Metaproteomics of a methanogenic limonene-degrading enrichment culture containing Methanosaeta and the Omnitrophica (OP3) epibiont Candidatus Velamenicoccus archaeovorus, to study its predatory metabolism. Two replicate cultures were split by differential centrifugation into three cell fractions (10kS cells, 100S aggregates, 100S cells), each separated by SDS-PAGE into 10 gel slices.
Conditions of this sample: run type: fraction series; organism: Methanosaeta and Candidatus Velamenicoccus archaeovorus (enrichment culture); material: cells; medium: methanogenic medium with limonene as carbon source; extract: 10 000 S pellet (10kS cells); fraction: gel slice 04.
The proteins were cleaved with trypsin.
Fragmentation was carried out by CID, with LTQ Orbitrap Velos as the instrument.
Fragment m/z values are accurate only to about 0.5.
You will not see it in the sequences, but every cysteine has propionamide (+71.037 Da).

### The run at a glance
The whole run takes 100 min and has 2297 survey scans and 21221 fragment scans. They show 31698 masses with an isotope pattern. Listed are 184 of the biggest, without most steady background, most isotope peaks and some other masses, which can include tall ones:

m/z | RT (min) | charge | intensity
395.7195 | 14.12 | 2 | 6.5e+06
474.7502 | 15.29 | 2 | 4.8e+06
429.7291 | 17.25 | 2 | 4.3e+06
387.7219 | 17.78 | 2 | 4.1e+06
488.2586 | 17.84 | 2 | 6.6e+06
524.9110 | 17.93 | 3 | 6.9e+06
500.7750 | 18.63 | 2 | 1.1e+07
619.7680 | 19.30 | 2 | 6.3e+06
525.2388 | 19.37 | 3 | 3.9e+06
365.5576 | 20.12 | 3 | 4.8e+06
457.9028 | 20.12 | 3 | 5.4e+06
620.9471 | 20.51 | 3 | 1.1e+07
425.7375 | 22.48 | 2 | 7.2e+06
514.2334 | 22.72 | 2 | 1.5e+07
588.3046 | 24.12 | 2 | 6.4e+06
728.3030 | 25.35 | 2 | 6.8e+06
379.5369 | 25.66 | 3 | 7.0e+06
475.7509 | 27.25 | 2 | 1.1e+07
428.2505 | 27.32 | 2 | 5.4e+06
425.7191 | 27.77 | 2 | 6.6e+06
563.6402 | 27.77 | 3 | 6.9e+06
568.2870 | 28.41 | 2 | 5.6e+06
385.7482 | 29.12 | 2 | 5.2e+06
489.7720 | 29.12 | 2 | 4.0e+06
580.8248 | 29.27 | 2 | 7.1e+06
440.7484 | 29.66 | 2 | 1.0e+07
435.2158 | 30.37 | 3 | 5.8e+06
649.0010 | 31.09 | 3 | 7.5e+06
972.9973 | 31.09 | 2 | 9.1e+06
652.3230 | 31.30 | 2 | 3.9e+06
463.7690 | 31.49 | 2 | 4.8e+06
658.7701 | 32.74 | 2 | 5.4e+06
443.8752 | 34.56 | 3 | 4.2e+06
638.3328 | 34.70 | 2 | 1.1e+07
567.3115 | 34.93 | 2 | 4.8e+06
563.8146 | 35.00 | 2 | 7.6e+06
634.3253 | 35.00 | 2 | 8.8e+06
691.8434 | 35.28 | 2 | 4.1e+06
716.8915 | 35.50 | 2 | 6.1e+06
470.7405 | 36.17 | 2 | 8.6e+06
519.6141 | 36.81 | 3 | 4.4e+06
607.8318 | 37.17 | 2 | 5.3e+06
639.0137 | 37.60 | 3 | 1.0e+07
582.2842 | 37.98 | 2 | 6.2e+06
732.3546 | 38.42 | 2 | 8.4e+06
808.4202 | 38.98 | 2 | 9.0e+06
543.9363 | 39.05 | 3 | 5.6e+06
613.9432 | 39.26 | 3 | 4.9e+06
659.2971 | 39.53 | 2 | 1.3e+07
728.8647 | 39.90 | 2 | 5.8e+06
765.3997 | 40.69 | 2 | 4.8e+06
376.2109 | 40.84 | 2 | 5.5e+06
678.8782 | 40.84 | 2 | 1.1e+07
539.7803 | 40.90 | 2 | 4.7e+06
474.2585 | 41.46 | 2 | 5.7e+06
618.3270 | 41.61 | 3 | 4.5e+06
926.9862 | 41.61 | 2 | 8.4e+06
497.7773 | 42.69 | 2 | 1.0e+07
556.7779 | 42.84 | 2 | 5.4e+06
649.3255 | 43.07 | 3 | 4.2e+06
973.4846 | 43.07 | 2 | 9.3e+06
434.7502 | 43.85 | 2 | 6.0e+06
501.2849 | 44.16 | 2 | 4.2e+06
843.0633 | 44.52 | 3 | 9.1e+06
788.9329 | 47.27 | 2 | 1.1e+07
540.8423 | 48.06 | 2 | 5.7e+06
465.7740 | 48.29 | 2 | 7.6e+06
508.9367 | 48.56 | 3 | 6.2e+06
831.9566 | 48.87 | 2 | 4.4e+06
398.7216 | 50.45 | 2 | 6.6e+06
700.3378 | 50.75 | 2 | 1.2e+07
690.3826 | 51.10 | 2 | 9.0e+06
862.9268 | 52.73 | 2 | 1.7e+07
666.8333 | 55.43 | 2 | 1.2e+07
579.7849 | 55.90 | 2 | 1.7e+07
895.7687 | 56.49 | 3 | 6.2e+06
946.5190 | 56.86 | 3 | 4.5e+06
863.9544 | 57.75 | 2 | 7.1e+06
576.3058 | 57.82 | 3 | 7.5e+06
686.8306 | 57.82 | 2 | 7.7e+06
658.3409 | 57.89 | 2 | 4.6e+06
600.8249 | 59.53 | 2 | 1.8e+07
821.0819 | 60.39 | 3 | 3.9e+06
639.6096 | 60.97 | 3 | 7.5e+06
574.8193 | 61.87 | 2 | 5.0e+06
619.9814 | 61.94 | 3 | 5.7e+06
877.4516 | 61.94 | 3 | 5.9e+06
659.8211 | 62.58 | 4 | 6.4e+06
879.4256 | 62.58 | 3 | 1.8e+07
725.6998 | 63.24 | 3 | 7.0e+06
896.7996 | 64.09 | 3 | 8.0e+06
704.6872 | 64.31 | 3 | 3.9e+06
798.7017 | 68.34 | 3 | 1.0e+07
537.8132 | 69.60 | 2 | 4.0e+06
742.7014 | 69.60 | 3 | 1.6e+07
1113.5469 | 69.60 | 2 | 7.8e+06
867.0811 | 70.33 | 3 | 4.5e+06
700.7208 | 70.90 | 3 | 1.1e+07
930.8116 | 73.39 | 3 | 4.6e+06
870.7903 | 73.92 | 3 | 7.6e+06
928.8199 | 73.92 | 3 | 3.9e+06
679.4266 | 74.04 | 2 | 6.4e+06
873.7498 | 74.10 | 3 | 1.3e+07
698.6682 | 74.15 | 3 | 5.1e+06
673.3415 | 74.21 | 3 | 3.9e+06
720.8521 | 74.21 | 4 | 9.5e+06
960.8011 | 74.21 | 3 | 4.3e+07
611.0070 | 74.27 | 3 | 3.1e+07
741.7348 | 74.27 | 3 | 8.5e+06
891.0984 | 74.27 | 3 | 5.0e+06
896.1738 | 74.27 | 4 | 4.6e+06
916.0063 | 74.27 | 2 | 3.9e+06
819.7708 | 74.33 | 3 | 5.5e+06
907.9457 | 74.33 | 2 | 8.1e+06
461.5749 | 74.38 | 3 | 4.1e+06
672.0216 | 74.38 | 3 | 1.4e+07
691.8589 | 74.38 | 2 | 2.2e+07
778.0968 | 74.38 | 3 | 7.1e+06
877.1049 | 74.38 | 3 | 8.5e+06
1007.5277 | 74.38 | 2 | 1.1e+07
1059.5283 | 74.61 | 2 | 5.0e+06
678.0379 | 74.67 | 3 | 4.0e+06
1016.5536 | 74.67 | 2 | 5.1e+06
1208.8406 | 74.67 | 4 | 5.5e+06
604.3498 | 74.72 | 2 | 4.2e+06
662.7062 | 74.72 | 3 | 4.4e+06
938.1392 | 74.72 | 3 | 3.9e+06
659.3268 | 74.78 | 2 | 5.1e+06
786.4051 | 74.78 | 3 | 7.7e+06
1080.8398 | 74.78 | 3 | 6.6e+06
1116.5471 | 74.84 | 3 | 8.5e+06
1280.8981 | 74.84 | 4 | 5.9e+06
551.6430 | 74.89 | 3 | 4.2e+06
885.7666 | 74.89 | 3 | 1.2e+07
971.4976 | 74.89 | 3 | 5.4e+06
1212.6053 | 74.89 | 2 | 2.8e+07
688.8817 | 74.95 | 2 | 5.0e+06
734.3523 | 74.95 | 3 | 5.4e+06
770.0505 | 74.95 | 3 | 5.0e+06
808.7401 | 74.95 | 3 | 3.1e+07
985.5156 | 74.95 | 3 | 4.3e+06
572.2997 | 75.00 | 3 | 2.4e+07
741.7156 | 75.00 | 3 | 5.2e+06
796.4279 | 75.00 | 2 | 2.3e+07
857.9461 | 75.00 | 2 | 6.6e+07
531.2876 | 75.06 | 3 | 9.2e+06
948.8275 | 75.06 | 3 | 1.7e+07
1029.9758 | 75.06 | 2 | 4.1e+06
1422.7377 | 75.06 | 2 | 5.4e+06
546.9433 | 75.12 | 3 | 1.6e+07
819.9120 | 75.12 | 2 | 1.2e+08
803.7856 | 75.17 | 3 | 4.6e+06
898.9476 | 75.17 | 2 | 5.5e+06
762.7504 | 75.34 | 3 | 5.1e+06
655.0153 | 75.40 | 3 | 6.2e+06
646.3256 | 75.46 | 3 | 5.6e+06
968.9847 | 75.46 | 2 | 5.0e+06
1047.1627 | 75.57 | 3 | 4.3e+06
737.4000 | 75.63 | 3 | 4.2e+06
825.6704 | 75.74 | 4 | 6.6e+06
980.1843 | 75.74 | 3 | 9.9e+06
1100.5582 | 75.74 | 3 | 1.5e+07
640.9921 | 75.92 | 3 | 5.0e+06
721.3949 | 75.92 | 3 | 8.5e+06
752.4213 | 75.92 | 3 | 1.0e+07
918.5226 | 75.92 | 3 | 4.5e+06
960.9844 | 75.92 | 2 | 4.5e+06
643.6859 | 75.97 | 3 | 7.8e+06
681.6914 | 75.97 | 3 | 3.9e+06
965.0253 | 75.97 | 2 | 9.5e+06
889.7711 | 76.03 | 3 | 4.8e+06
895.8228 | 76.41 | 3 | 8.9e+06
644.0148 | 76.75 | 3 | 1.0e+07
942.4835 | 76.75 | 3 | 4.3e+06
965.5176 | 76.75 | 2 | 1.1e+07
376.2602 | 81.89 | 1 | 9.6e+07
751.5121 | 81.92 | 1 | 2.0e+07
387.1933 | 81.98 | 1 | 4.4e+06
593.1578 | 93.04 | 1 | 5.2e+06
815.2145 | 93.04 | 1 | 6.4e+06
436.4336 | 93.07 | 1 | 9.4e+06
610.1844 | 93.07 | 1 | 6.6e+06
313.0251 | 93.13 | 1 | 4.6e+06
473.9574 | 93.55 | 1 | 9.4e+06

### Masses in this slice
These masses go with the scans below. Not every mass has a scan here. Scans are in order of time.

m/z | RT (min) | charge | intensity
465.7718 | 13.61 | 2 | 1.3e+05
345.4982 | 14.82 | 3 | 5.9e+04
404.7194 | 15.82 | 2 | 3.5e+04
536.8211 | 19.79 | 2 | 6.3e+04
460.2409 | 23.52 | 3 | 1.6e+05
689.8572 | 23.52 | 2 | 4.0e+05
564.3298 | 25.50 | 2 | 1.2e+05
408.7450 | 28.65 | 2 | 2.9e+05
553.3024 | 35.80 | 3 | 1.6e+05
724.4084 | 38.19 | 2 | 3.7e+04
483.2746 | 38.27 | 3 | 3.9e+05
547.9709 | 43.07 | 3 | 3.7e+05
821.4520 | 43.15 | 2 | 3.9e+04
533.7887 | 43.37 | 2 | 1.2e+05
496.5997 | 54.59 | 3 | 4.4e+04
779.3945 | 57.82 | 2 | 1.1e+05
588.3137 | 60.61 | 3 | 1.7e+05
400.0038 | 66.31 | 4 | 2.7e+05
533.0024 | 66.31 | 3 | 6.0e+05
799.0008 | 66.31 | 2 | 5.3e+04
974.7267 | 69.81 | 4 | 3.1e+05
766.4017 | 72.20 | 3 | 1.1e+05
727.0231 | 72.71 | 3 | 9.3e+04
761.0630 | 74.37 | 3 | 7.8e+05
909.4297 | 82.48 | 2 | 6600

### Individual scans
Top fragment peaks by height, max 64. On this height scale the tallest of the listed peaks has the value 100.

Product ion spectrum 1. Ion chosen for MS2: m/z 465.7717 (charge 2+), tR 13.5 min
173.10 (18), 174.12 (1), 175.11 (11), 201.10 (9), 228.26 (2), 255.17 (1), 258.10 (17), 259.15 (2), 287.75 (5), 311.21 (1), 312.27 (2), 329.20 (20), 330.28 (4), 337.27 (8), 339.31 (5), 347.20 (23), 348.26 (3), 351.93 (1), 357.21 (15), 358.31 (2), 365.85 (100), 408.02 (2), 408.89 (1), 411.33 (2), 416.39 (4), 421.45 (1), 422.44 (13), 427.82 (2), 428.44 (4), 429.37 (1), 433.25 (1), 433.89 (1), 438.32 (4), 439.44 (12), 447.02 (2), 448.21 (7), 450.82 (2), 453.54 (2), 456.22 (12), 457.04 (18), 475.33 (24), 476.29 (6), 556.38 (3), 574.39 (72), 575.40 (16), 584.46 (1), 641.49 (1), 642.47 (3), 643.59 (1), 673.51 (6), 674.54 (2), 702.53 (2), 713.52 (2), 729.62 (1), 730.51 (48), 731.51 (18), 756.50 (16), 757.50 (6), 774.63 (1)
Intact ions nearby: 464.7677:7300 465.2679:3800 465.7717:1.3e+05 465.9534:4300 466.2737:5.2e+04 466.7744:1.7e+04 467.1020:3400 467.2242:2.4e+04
Peak assignments:
y1 +R	175.11
y3 +GD	347.20
y4 +K	475.33
y5 +V	574.39
y5++	287.75
y6 +V	673.51
y6++	337.27
y7 +G	730.51
y7++	365.85
y8++ +L	422.44
b2 +SL	201.10
b3 +G	258.10
b4 +V	357.21
b5 +V	456.22
b8 +KGD	756.50
y7-NH3	713.52
b4-H2O	339.31
b5-H2O	438.32
a2	173.10
y3-H2O or a4	329.20
p-H2O++	457.04
b4 M+1	358.31
y4 M+1	476.29
y5 M+1	575.40
y6 M+1	674.54
y7 M+1	731.51
b8 M+1	757.50
ID: SLGVVKGDR (near certain, 99%)

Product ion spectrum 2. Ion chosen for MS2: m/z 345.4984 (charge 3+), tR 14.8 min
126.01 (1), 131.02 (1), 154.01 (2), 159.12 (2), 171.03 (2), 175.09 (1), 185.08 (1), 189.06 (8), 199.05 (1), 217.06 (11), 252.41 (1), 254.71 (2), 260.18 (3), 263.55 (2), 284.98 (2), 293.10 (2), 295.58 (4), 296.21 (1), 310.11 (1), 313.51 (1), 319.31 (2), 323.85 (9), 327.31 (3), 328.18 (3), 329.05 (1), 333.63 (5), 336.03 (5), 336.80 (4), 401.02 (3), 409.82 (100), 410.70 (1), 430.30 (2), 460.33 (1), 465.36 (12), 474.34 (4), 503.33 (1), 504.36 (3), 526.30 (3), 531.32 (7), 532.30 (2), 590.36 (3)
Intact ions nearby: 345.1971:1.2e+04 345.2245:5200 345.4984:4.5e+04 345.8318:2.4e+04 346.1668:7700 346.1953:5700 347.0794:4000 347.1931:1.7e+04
Peak assignments:
y2 +IK	260.18
y4 +EH	526.30
y6++ +YE	409.82
y7++ +E	474.34
b2 +SE	217.06
y7-H2O++	465.36
a2	189.06
ID: SEYEEHIK (near certain, 99%)

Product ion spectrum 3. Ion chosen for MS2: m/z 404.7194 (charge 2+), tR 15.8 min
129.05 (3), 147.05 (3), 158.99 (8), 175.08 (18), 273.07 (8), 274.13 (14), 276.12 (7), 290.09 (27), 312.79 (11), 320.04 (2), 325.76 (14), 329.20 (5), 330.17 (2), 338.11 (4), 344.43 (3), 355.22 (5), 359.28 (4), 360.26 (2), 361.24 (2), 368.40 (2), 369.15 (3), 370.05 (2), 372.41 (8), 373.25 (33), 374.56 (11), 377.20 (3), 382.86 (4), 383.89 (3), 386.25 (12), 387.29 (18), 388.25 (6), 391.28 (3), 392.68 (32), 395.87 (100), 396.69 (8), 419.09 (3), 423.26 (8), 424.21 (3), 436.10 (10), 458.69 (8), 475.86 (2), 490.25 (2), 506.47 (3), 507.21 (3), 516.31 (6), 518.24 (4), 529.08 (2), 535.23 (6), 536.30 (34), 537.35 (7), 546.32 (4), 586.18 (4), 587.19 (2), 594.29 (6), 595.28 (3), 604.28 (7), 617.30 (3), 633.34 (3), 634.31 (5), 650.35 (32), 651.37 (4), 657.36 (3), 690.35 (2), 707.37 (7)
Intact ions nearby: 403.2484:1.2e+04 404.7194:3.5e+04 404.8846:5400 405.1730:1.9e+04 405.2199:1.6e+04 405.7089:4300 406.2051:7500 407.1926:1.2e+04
Peak assignments:
y1 +R	175.08
y2 +V	274.13
y3 +V	373.25
y4 +Y	536.30
y5 +N	650.35
y5++	325.76
y6 +G	707.37
b2 +TG	158.99
b3 +N	273.07
b4 +Y	436.10
b5 +V	535.23
b6 +V	634.31
y3-H2O	355.22
y5-NH3	633.34
y6-NH3	690.35
b4-NH3	419.09
b6-NH3	617.30
p-H2O++	395.87
y4 M+1	537.35
y5 M+1	651.37
ID: TGNYVVR (near certain, 99%)

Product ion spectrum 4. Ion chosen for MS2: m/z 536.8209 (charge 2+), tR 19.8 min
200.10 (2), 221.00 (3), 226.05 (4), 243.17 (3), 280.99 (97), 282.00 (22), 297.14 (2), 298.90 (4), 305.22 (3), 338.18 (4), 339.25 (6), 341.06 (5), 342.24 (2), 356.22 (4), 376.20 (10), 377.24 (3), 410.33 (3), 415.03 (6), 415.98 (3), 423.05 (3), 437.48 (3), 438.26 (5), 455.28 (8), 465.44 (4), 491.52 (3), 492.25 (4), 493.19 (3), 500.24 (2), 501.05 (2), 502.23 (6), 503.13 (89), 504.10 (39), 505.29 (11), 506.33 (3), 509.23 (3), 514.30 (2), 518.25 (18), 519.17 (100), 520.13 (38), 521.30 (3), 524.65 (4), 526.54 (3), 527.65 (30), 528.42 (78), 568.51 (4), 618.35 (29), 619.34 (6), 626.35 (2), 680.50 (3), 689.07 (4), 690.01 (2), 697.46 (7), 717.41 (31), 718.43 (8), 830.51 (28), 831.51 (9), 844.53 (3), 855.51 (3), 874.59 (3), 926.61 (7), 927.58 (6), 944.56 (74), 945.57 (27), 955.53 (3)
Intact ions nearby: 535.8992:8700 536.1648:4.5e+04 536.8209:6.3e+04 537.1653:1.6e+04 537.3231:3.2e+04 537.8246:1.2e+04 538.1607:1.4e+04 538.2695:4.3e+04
Peak assignments:
y3 +SAK	305.22
y4 +A	376.20
y5 +E	505.29
y6 +L	618.35
y7 +V	717.41
y8 +L	830.51
y9 +N	944.56
b2 +KN	243.17
b3 +L	356.22
b4 +V	455.28
b5 +L	568.51
b6 +E	697.46
b8 +AS	855.51
y2-H2O	200.10
b2-NH3	226.05
b3-H2O	338.18
b3-NH3	339.25
b4-NH3	438.26
b6-NH3	680.50
p-H2O++	527.65
y4 M+1	377.24
y5 M+1	506.33
y6 M+1	619.34
y7 M+1	718.43
y8 M+1	831.51
y9 M+1	945.57
ID: KNLVLEASAK (near certain, 99%)

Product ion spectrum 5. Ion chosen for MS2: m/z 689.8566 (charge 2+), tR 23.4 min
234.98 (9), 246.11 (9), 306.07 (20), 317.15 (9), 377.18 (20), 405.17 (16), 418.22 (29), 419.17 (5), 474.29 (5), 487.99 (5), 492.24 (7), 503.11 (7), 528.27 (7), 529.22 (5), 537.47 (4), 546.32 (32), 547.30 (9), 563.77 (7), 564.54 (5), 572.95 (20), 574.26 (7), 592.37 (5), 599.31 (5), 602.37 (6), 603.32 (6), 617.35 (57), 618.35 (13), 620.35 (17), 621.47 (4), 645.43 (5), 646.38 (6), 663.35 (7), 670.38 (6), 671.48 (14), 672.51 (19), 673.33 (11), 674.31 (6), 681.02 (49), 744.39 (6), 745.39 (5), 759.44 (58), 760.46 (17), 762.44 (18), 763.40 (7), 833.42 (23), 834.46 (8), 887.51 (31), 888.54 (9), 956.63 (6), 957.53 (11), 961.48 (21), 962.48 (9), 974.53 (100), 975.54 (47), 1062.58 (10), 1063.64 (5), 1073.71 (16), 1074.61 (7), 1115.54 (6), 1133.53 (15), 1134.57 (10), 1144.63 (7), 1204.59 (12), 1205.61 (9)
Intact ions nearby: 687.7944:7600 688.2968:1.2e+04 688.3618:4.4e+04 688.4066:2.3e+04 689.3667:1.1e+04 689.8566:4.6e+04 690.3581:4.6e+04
Peak assignments:
y2 +AR	246.11
y3 +A	317.15
y4 +T	418.22
y5 +Q	546.32
y6 +A	617.35
y8 +AA	759.44
y9 +Q	887.51
y10 +S	974.53
y10++	487.99
y11 +V	1073.71
y11++	537.47
y12 +A	1144.63
y12++	572.95
b2 +YA	234.98
b3 +A	306.07
b4 +V	405.17
b5 +S	492.24
b6 +Q	620.35
b8 +AA	762.44
b9 +A	833.42
b10 +Q	961.48
b11 +T	1062.58
b12 +A	1133.53
b13 +A	1204.59
y7-H2O	670.38
y10-H2O	956.63
y10-NH3	957.53
b5-H2O	474.29
b6-H2O	602.37
b8-H2O	744.39
b12-H2O	1115.54
a4	377.18
a6	592.37
a7	663.35
p-H2O++	681.02
y4 M+1	419.17
y5 M+1	547.30
y6 M+1	618.35
b6 M+1	621.47
y8 M+1	760.46
b8 M+1	763.40
b9 M+1	834.46
y9 M+1	888.54
b10 M+1	962.48
y10 M+1	975.54
b11 M+1	1063.64
y11 M+1	1074.61
b12 M+1	1134.57
b13 M+1	1205.61
ID: YAAVSQAAAQTAAR (near certain, 99%)

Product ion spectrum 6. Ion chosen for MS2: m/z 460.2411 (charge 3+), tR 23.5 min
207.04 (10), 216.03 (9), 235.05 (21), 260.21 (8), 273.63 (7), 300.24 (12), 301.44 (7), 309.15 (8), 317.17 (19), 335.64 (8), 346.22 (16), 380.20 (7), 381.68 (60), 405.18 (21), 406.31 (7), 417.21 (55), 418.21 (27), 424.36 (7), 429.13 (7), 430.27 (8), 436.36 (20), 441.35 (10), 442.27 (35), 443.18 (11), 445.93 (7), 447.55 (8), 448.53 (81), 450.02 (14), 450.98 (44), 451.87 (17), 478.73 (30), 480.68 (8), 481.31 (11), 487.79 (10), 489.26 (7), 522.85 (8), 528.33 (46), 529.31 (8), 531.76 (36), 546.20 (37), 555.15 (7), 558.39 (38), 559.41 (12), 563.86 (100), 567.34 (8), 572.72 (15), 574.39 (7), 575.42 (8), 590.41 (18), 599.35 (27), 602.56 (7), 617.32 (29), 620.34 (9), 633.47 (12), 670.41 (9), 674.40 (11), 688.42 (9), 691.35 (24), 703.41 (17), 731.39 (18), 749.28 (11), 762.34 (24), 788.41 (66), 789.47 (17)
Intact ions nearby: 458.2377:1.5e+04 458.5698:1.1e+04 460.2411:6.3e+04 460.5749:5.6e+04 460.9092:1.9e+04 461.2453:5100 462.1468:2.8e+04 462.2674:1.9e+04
Same neutral mass as scan 5, in a different charge state and at about the same time. Shared peaks include that scan's b6, b8, y3, y4, y5, y6, y10++ and y12++.
Peak assignments:
y3 +AAR	317.17
y4 +T	418.21
y5 +Q	546.20
y5++	273.63
y6 +A	617.32
y6++	309.15
y7 +A	688.42
y8++ +A	380.20
y10++ +SQ	487.79
y12++ +AV	572.72
b2 +YA	235.05
b4 +AV	405.18
b6 +SQ	620.34
b7 +A	691.35
b7++	346.22
b8 +A	762.34
b8++	381.68
b9++ +A	417.21
b10++ +Q	481.31
b11++ +T	531.76
b12++ +A	567.34
y7-H2O++	335.64
b11-H2O++	522.85
b12-H2O++	558.39
a2	207.04
b4 M+1	406.31
ID: YAAVSQAAAQTAAR (near certain, 99%)

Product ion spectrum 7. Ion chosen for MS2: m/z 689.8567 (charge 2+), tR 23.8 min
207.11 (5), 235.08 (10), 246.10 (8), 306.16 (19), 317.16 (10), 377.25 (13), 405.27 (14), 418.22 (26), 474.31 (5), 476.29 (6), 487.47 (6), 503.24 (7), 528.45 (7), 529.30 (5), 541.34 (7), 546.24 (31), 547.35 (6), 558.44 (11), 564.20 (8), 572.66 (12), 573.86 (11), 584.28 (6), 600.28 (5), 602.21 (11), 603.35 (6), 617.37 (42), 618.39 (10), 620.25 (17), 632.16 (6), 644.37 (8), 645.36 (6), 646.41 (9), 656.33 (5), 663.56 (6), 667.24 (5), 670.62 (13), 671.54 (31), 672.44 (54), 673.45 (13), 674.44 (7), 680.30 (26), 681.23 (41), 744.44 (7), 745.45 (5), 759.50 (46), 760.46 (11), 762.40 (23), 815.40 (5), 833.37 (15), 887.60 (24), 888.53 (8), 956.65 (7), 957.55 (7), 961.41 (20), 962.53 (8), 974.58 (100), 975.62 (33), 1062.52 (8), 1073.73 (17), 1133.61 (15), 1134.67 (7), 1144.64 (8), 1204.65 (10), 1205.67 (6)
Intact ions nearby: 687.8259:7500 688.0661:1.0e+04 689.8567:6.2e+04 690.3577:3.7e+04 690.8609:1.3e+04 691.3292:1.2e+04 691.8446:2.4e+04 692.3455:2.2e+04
The same precursor as scan 5 and at about the same time. The peaks in common include scan 5's y4, y5, y6, y8, y9, y10, y11 and y12.
Peak assignments:
y2 +AR	246.10
y3 +A	317.16
y4 +T	418.22
y5 +Q	546.24
y6 +A	617.37
y8 +AA	759.50
y9 +Q	887.60
y10 +S	974.58
y11 +V	1073.73
y12 +A	1144.64
b2 +YA	235.08
b3 +A	306.16
b4 +V	405.27
b6 +SQ	620.25
b8 +AA	762.40
b9 +A	833.37
b10 +Q	961.41
b11 +T	1062.52
b12 +A	1133.61
b13 +A	1204.65
y6-NH3	600.28
y10-H2O	956.65
y10-NH3	957.55
b5-H2O	474.31
b6-H2O	602.21
b8-H2O	744.44
b9-H2O	815.40
a2	207.11
a4	377.25
p-H2O++	681.23
y5 M+1	547.35
y6 M+1	618.39
y8 M+1	760.46
y9 M+1	888.53
b10 M+1	962.53
y10 M+1	975.62
b12 M+1	1134.67
b13 M+1	1205.67
ID: YAAVSQAAAQTAAR (near certain, 99%)

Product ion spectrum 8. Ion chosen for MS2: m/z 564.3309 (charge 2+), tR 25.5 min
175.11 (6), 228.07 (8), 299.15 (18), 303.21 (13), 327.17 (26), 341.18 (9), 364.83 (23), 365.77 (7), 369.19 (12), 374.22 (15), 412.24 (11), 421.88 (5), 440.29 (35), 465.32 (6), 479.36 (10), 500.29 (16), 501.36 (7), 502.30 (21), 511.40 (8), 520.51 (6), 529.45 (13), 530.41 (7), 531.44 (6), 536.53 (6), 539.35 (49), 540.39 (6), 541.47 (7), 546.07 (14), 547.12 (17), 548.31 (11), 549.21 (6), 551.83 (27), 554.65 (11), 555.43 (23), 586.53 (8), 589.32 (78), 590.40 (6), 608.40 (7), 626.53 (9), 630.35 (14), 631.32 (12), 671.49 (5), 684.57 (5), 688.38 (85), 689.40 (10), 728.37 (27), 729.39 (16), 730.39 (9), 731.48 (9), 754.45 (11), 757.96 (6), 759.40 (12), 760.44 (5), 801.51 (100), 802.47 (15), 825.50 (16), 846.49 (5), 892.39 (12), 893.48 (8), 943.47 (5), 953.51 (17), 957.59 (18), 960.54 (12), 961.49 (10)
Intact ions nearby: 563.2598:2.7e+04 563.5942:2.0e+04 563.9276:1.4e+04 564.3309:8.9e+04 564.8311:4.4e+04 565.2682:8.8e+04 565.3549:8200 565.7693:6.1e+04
Peak assignments:
y1 +R	175.11
y2 +Q	303.21
y3 +A	374.22
y4 +Q	502.30
y5 +S	589.32
y6 +V	688.38
y7 +I	801.51
y9 +GV	957.59
y9++	479.36
b3 +AVG	228.07
b4 +V	327.17
b5 +I	440.29
b6 +V	539.35
b7 +S	626.53
b8 +Q	754.45
b9 +A	825.50
b10 +Q	953.51
y6-NH3	671.49
b7-H2O	608.40
a4	299.15
a6	511.40
p-H2O++	555.43
b6 M+1	540.39
y5 M+1	590.40
y6 M+1	689.40
y7 M+1	802.47
ID: AVGVIVSQAQR (near certain, 99%)

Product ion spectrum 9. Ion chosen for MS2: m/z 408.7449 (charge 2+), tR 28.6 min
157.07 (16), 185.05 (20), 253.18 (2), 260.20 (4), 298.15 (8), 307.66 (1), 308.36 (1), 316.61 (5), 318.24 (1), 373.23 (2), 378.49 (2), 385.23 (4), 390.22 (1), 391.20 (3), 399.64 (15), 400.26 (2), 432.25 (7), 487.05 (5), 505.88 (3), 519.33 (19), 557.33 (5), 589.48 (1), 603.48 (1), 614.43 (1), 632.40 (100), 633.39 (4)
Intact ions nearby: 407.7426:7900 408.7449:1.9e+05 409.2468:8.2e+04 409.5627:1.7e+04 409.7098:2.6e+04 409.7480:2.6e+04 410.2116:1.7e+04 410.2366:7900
Peak assignments:
y2 +IK	260.20
y4 +GD	432.25
y5 +S	519.33
y6 +L	632.40
y6++	316.61
b2 +AI	185.05
b3 +L	298.15
b4 +S	385.23
b6 +GD	557.33
a2	157.07
p-H2O++	399.64
y6 M+1	633.39
ID: AILSGDIK (near certain, 99%)

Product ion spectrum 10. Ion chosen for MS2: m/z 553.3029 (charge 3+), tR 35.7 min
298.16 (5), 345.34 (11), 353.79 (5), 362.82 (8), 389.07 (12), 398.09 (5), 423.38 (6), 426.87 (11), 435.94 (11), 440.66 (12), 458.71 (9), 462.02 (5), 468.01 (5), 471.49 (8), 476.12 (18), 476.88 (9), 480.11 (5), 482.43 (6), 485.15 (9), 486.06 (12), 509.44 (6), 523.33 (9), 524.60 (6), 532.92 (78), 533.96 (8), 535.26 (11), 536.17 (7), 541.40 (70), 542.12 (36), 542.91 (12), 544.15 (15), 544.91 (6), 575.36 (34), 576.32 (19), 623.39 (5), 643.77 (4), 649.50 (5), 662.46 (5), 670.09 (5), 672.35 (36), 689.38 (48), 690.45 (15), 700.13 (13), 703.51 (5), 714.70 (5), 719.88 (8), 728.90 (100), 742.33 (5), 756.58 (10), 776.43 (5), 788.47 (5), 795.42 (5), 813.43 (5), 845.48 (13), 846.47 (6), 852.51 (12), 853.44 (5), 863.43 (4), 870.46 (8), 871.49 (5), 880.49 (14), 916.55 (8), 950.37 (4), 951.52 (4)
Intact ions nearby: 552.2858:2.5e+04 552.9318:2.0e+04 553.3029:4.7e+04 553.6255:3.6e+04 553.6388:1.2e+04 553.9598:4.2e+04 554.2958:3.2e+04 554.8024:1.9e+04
Peak assignments:
y5	575.36
y6 +N	689.38
y6++	345.34
y7 +V	788.47
y8 +G	845.48
y8++	423.38
y9 +A	916.55
y9++	458.71
y10++ +T	509.44
b7	742.33
b8 +A	813.43
b9 +G	870.46
b9++	435.94
b10++ +V	485.15
b14++	700.13
b15++ +L	756.58
y6-NH3	672.35
b6-H2O	623.39
b9-H2O	852.51
b9-H2O++	426.87
b5 or b11++	542.12
y6 M+1	690.45
y8 M+1	846.47
b9-H2O M+1	853.44
b9 M+1	871.49
ID: EGLKNVTAGVNPM[+15.9949]ALK (near certain, 99%)

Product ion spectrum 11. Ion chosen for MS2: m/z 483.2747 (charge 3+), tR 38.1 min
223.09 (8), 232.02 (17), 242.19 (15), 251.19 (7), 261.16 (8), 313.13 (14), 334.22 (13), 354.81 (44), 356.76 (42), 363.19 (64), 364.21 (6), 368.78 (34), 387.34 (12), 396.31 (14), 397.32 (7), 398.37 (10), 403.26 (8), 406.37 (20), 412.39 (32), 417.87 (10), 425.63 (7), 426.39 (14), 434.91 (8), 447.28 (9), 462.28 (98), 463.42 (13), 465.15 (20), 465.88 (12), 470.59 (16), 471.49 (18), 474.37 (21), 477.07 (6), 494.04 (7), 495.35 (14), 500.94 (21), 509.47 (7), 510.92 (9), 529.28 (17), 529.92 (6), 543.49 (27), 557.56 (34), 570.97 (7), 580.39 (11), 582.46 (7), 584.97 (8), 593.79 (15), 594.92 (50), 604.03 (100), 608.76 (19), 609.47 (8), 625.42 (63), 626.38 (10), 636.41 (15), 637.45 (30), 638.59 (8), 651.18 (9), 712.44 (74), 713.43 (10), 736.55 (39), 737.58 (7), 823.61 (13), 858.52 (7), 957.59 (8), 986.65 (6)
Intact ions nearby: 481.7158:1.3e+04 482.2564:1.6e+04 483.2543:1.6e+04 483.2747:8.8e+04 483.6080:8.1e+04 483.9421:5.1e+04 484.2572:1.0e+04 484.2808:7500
Peak assignments:
y3 +MGR	363.19
y4 +V	462.28
y5 +Y	625.42
y6 +S	712.44
y6++	356.76
y7++ +V	406.37
y8++ +G	434.91
y9++ +A	470.59
y12++ +PAV	604.03
b2 +IK	242.19
b5 +PAV	509.47
b6 +A	580.39
b8 +GV	736.55
b8++	368.78
b9 +S	823.61
b9++	412.39
b10 +Y	986.65
b10++	494.04
b11++ +V	543.49
b12++ +M	608.76
y10-H2O++	510.92
b9-H2O++	403.26
b7 or b13++	637.45
y3 M+1	364.21
y4 M+1	463.42
y5 M+1	626.38
y6 M+1	713.43
b8 M+1	737.58
ID: IKPAVAGVSYVMGR (near certain, 99%)

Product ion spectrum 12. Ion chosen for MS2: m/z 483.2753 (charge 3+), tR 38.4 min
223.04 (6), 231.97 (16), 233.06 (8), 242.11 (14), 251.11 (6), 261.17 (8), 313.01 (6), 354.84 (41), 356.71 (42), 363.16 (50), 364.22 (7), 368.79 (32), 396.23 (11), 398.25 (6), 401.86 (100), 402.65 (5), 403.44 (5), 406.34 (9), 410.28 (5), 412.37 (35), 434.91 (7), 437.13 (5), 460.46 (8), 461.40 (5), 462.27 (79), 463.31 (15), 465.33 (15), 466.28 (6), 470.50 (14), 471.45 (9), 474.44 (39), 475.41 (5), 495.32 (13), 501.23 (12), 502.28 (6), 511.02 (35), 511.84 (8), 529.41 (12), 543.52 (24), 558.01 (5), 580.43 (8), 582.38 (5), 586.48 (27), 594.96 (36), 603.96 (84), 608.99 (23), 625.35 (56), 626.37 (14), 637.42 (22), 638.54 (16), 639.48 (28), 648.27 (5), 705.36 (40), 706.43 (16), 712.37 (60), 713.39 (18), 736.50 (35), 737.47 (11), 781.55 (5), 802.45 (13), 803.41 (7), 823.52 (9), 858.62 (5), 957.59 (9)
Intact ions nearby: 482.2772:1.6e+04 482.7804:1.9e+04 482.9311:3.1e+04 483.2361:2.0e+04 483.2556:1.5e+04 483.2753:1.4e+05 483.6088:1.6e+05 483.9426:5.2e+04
Same precursor as scan 11 and at about the same time. Shared peaks include that scan's y4, y5, y6, y6++, y7++, y8++, y9++ and y12++.
Peak assignments:
y3 +MGR	363.16
y4 +V	462.27
y5 +Y	625.35
y6 +S	712.37
y6++	356.71
y7++ +V	406.34
y8++ +G	434.91
y9++ +A	470.50
y12++ +PAV	603.96
b2 +IK	242.11
b4 +PA	410.28
b6 +VA	580.43
b7 +G	637.42
b8 +V	736.50
b8++	368.79
b9 +S	823.52
b9++	412.37
b11++ +YV	543.52
b12++ +M	608.99
y3 M+1	364.22
y4 M+1	463.31
y5 M+1	626.37
y6 M+1	713.39
b8 M+1	737.47
ID: IKPAVAGVSYVMGR (near certain, 99%)

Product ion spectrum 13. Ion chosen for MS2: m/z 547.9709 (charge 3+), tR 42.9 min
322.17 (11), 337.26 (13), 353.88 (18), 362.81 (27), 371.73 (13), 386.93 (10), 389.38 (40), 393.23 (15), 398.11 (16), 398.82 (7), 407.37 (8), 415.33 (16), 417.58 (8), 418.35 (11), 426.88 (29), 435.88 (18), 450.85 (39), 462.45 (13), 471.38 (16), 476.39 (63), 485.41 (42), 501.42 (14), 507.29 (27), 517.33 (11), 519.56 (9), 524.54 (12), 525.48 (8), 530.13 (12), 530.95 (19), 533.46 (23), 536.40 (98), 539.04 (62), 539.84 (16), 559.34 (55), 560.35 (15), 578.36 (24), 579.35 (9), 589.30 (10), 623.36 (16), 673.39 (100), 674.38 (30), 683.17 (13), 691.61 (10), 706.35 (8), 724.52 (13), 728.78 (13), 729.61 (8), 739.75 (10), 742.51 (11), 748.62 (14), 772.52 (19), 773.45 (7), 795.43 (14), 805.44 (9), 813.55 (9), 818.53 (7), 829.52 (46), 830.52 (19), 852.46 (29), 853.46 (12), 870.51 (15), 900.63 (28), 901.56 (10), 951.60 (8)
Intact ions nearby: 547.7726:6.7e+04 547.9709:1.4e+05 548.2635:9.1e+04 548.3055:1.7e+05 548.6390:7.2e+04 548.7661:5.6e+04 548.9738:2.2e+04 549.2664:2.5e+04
Relative to scan 10, the neutral mass is about 16.00 Da lighter. The peaks in common include that scan's b7, b8, b9, b9++ and b10++. Shifted by that mass, divided by the ion's charge: that scan's y5 to 559.34, y6 to 673.39, y7 to 772.52, y8 to 829.52, y8++ to 415.33.
Peak assignments:
y4	462.45
y5 +P	559.34
y6 +N	673.39
y7 +V	772.52
y7++	386.93
y8 +G	829.52
y8++	415.33
y9 +A	900.63
y9++	450.85
y10++ +T	501.42
b7	742.51
b7++	371.73
b8 +A	813.55
b8++	407.37
b9 +G	870.51
b9++	435.88
b10++ +V	485.41
b6-H2O	623.36
b9-H2O	852.46
b10-H2O	951.60
b10-H2O++	476.39
y5 M+1	560.35
y6 M+1	674.38
y7 M+1	773.45
y8 M+1	830.52
b9-H2O M+1	853.46
y9 M+1	901.56
ID: EGLKNVTAGVNPMALK (near certain, 99%)

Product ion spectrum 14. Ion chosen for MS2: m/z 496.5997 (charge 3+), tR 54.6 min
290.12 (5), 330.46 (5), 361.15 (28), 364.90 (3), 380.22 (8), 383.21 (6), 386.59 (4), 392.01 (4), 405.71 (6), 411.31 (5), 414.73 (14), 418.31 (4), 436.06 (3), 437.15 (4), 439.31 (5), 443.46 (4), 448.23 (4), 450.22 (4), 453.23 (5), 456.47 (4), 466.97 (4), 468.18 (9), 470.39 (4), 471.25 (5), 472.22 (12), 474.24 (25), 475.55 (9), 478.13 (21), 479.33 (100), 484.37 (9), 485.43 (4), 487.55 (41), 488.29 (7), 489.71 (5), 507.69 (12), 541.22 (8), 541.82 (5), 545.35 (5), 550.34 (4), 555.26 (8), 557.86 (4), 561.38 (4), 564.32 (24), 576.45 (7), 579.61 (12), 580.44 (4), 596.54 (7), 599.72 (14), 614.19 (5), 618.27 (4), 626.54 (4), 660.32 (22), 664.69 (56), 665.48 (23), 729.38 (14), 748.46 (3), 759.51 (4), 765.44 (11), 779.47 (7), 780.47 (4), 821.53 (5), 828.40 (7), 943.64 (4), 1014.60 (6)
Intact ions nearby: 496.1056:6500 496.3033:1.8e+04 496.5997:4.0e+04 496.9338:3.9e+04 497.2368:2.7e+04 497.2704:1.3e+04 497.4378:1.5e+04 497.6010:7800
Peak assignments:
y2 +DR	290.12
y3 +A	361.15
y4 +I	474.24
y5 +A	545.35
y6 +D	660.32
y7 +V	759.51
y7++	380.22
y9++ +TI	487.55
b6	729.38
b7 +V	828.40
b7++	414.73
b8++ +D	472.22
b9 +A	1014.60
b9++	507.69
b10++ +I	564.32
b11++ +A	599.72
b10-H2O++	555.26
ID: LHTYTIVDAIADR (near certain, 99%)

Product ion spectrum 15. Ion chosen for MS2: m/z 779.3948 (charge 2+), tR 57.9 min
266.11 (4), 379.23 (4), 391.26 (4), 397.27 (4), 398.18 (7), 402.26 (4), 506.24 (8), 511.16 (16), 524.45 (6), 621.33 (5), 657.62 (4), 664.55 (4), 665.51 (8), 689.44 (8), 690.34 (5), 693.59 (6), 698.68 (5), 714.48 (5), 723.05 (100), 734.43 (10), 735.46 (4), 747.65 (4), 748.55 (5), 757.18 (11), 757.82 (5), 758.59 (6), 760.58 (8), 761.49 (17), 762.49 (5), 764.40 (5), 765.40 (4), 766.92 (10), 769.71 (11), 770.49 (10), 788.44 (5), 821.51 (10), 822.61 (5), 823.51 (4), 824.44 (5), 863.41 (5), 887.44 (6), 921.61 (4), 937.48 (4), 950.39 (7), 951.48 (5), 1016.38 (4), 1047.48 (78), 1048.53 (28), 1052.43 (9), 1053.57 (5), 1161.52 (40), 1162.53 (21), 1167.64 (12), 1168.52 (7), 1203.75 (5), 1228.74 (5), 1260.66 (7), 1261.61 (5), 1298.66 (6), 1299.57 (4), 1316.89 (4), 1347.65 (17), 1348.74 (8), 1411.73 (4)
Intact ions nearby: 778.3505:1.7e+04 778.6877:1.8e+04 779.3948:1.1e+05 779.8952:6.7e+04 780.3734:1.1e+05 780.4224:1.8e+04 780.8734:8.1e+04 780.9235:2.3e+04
Peak assignments:
y3 +MIK	391.26
y4 +D	506.24
y5 +D	621.33
y6 +I	734.43
y7 +E	863.41
y8 +S	950.39
y9 +P	1047.48
y9++	524.45
y10 +N	1161.52
y11 +V	1260.66
y12 +S	1347.65
y13++ +P	723.05
b4	397.27
b5 +N	511.16
b8 +PSE	824.44
b9 +I	937.48
b10 +D	1052.43
b11 +D	1167.64
b12 +M	1298.66
b13 +I	1411.73
b4-H2O	379.23
y6 M+1	735.46
y8 M+1	951.48
y9 M+1	1048.53
b10 M+1	1053.57
y10 M+1	1162.53
b11 M+1	1168.52
y11 M+1	1261.61
b12 M+1	1299.57
y12 M+1	1348.74
ID: IPSVNPSEIDDMIK (near certain, 99%)

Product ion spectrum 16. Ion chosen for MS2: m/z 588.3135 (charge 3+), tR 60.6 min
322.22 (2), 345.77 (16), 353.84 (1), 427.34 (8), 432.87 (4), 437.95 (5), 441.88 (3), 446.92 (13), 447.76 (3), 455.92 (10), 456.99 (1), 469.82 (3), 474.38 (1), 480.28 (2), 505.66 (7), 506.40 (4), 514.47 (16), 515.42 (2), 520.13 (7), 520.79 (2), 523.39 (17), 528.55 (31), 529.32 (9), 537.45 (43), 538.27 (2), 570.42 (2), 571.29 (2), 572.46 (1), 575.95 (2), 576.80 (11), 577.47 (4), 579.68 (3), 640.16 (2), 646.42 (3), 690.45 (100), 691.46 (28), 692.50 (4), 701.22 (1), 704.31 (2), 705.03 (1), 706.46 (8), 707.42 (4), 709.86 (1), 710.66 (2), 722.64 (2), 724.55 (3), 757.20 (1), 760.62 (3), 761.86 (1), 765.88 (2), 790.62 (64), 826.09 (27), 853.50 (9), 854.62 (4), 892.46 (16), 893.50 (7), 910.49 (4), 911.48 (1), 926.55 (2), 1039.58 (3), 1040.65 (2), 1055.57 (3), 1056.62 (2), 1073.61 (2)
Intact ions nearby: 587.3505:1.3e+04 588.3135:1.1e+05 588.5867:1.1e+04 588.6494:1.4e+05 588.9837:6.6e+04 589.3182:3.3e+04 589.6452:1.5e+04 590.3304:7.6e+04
Peak assignments:
y6	690.45
y6++	345.77
y7 +Y	853.50
y7++	427.34
y8 +W	1039.58
y12++	760.62
b6	724.55
b7 +W	910.49
b7++	455.92
b8 +Y	1073.61
b8++	537.45
b6-H2O	706.46
b7-H2O	892.46
b7-H2O++	446.92
b8-H2O	1055.57
b8-H2O++	528.55
b9-H2O++	576.80
y6 M+1	691.46
y7 M+1	854.62
b7 M+1	911.48
y8 M+1	1040.65
b8-H2O M+1	1056.62
ID: ENRPLNWYPIFVSK (near certain, 99%)

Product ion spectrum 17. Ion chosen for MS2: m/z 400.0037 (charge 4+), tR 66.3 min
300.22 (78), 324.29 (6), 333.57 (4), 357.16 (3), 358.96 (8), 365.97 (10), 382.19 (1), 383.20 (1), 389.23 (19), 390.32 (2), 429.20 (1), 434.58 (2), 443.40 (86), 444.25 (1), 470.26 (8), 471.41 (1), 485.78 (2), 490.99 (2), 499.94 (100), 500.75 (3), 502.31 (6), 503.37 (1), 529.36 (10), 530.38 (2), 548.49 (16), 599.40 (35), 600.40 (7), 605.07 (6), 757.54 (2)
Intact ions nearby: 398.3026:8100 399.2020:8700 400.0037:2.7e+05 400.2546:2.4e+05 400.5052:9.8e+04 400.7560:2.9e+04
Peak assignments:
y3 +LEK	389.23
y4 +L	502.31
y5 +P	599.40
y5++	300.22
b5	529.36
b8++ +KDL	443.40
b9++ +L	499.94
b10++ +P	548.49
b10+++	365.97
b11++ +L	605.07
b9-H2O++	490.99
y3 M+1	390.32
y4 M+1	503.37
b5 M+1	530.38
y5 M+1	600.40
ID: KISSIKDLLPLLEK (very likely, 90%)

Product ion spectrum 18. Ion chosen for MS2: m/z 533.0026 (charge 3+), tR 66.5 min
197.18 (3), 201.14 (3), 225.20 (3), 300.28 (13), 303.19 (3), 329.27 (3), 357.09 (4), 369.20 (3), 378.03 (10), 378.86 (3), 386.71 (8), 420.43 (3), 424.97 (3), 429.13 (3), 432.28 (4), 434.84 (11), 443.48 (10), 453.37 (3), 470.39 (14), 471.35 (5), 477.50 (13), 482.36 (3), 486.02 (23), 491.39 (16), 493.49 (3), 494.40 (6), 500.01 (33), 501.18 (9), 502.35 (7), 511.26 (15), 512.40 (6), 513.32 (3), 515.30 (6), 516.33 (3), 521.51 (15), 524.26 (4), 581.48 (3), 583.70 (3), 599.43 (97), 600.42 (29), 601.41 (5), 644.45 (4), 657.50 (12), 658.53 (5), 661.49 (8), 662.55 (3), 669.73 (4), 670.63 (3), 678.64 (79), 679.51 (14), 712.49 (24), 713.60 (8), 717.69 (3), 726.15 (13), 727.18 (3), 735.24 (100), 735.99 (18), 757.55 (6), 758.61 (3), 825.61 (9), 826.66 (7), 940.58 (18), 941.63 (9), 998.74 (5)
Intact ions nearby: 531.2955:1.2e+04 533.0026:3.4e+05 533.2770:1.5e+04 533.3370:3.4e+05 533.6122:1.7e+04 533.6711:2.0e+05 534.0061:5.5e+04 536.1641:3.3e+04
The same neutral mass as scan 17, in a different charge state and at about the same time. The peaks in common include that scan's b8++, b9++, y5 and y5++.
Peak assignments:
y5	599.43
y5++	300.28
y6 +L	712.49
y7 +L	825.61
y8 +D	940.58
y12++	678.64
y13++ +I	735.24
b3 +KIS	329.27
b6 +SIK	657.50
b8++ +DL	443.48
b9 +L	998.74
b9++	500.01
b12++ +PLL	661.49
y5-H2O	581.48
b2-NH3	225.20
b13++ or y13-H2O++	726.15
y5 M+1	600.42
b6 M+1	658.53
y6 M+1	713.60
y8 M+1	941.63
ID: KISSIKDLLPLLEK (near certain, 99%)

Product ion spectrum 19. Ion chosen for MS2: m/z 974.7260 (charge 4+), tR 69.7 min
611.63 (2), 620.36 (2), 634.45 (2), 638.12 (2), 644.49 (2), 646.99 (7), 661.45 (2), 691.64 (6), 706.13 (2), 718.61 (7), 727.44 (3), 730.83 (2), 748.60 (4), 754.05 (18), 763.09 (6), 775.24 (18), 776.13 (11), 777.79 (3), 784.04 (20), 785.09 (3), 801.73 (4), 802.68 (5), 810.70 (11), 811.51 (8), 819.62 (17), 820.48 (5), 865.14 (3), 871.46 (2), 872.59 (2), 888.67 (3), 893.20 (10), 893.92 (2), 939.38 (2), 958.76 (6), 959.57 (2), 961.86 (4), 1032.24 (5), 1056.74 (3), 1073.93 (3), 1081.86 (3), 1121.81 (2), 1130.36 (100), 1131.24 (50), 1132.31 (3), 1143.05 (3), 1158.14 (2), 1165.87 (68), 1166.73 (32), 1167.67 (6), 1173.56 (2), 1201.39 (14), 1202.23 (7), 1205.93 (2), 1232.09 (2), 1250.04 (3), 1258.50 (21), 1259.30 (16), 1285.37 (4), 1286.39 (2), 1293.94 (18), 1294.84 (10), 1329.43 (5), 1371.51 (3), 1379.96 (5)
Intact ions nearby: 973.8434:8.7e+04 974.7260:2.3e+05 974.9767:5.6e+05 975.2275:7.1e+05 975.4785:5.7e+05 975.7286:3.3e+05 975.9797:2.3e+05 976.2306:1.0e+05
Peak assignments: -
ID: unidentified

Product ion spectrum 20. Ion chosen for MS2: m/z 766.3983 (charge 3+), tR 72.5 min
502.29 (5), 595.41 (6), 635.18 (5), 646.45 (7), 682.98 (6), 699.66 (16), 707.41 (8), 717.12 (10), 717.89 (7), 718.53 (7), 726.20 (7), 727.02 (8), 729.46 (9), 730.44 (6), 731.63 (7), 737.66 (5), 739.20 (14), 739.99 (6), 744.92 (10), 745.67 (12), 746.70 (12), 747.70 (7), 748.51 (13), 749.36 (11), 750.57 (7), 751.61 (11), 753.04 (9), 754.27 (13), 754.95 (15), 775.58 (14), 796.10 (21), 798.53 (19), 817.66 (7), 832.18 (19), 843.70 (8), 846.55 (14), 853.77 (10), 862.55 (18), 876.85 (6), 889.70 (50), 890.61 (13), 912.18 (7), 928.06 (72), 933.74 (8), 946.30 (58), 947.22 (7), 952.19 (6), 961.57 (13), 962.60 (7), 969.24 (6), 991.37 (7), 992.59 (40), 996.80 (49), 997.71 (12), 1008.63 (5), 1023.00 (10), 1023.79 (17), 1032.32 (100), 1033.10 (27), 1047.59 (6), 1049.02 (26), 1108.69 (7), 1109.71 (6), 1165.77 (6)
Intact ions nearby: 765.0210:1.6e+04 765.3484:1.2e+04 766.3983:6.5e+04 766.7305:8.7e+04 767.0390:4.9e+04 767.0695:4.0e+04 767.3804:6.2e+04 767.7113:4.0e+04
Peak assignments:
y6	646.45
y8 +AE	846.55
y9 +D	961.57
y10 +F	1108.69
y11 +G	1165.77
y15++	832.18
y16++ +D	889.70
y17++ +L	946.30
y18++ +T	996.80
y19++ +A	1032.32
b7	748.51
b11++	595.41
b17++	933.74
b18++ +A	969.24
b5-H2O	502.29
b14-H2O++	753.04
y7 or y14++	775.58
y9 M+1	962.60
y10 M+1	1109.71
ID: SM[+15.9949]ATLDLDRLGFDAETLATIK (very likely, 90%)

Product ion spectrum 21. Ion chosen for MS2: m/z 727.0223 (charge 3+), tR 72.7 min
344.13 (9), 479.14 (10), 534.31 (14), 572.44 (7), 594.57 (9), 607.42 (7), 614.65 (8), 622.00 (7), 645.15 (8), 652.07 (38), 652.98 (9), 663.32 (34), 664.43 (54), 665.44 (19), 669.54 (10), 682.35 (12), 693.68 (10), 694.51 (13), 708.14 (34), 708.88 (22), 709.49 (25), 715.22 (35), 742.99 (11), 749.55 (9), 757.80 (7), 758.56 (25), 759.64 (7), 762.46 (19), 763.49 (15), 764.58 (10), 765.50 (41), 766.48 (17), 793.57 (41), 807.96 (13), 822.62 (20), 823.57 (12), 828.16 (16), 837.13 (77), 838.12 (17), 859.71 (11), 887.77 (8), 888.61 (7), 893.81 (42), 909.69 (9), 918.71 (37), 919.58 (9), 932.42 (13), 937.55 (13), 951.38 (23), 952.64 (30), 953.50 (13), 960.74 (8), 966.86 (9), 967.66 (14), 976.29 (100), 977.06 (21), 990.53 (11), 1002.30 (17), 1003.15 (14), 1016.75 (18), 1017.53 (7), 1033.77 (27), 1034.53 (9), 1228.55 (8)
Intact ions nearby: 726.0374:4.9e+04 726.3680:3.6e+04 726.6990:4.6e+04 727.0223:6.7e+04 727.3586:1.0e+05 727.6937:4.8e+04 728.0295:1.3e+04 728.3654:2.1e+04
Peak assignments:
y5	607.42
y6 +G	664.43
y7 +T	765.50
y11++	669.54
y12++ +F	742.99
y13++ +T	793.57
y14++ +S	837.13
y15++ +Y	918.71
y16++ +D	976.29
y17++ +D	1033.77
b3 +LDD	344.13
b10	1228.55
b10++	614.65
b11++ +W	708.14
b12++ +T	758.56
b16++	960.74
b12-H2O++	749.55
y8 or b16-H2O++	951.38
y6 M+1	665.44
y7 M+1	766.48
ID: LDDYSTFKEEWTGSFLLK (near certain, 99%)

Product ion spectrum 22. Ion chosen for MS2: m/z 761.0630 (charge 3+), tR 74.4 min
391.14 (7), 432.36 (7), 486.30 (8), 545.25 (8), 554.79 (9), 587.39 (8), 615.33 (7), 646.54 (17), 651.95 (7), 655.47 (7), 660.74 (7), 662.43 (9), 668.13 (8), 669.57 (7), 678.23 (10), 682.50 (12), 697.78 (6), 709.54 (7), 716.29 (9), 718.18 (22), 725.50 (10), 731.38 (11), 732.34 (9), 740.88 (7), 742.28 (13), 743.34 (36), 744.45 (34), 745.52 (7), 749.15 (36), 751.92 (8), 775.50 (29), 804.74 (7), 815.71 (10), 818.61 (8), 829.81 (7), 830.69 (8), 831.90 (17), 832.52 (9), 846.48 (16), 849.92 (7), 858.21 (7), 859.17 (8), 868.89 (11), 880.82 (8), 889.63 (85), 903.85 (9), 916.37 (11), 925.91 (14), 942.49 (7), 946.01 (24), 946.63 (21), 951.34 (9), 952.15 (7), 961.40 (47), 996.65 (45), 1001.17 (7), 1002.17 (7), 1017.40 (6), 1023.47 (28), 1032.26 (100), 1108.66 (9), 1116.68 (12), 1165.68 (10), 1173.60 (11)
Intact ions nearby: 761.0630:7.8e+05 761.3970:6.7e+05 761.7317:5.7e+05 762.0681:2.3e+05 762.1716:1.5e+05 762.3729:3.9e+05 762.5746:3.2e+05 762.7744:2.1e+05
Compared with scan 20, this peptide measures about 16.01 Da lighter. The peaks in common include that scan's y8, y10, y11, y15++, y16++, y17++, y18++ and y19++. Shifted by that mass, divided by the ion's charge: scan 20's b11++ to 587.39, b17++ to 925.91.
Peak assignments:
y4	432.36
y5 +L	545.25
y6 +T	646.54
y8 +AE	846.48
y10 +FD	1108.66
y10++	554.79
y11 +G	1165.68
y13++ +RL	718.18
y15++ +LD	831.90
y16++ +D	889.63
y17++ +L	946.01
y18++ +T	996.65
y19++ +A	1032.26
b4	391.14
b10	1116.68
b11 +G	1173.60
b11++	587.39
b15++	818.61
b16++ +T	868.89
b17++ +L	925.91
b5-H2O	486.30
b12-H2O++	651.95
y7 or y14++	775.50
y9 or b18++	961.40
ID: SMATLDLDRLGFDAETLATIK (near certain, 99%)

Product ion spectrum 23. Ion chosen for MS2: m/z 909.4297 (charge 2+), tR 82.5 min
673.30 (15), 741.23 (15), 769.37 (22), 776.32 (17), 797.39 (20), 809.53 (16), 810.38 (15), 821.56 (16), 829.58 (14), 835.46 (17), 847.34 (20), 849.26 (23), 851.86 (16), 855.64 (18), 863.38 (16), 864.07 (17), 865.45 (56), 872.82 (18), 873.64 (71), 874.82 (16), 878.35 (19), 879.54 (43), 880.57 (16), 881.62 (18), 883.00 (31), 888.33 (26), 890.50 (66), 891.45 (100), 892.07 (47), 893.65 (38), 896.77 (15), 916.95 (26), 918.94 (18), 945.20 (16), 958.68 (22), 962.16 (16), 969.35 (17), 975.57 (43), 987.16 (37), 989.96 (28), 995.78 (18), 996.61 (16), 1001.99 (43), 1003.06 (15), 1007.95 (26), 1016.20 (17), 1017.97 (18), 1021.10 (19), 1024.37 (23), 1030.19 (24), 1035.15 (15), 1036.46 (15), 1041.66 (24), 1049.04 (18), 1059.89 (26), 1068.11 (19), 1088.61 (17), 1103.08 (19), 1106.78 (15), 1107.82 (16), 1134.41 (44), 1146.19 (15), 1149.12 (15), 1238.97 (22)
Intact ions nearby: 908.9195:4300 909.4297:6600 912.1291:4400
Peak assignments: -
ID: not identified

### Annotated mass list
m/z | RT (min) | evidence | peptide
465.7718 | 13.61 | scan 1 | SLGVVKGDR
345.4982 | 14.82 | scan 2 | SEYEEHIK
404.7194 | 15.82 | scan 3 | TGNYVVR
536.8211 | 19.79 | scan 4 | KNLVLEASAK
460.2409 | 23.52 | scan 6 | YAAVSQAAAQTAAR
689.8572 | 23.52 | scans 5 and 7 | YAAVSQAAAQTAAR
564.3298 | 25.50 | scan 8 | AVGVIVSQAQR
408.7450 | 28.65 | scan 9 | AILSGDIK
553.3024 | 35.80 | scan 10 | EGLKNVTAGVNPM[+15.9949]ALK
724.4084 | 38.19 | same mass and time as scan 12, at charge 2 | IKPAVAGVSYVMGR
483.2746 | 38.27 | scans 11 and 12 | IKPAVAGVSYVMGR
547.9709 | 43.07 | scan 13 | EGLKNVTAGVNPMALK
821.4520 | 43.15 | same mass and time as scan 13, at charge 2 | EGLKNVTAGVNPMALK
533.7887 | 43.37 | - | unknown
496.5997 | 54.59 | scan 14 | LHTYTIVDAIADR
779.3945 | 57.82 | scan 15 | IPSVNPSEIDDMIK
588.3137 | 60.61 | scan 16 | ENRPLNWYPIFVSK
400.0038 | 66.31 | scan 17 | KISSIKDLLPLLEK
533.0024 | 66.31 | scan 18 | KISSIKDLLPLLEK
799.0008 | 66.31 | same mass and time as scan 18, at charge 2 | KISSIKDLLPLLEK
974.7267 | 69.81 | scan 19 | unknown
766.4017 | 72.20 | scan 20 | SM[+15.9949]ATLDLDRLGFDAETLATIK
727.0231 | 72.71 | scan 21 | LDDYSTFKEEWTGSFLLK
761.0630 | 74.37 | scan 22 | SMATLDLDRLGFDAETLATIK
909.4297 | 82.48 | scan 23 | unknown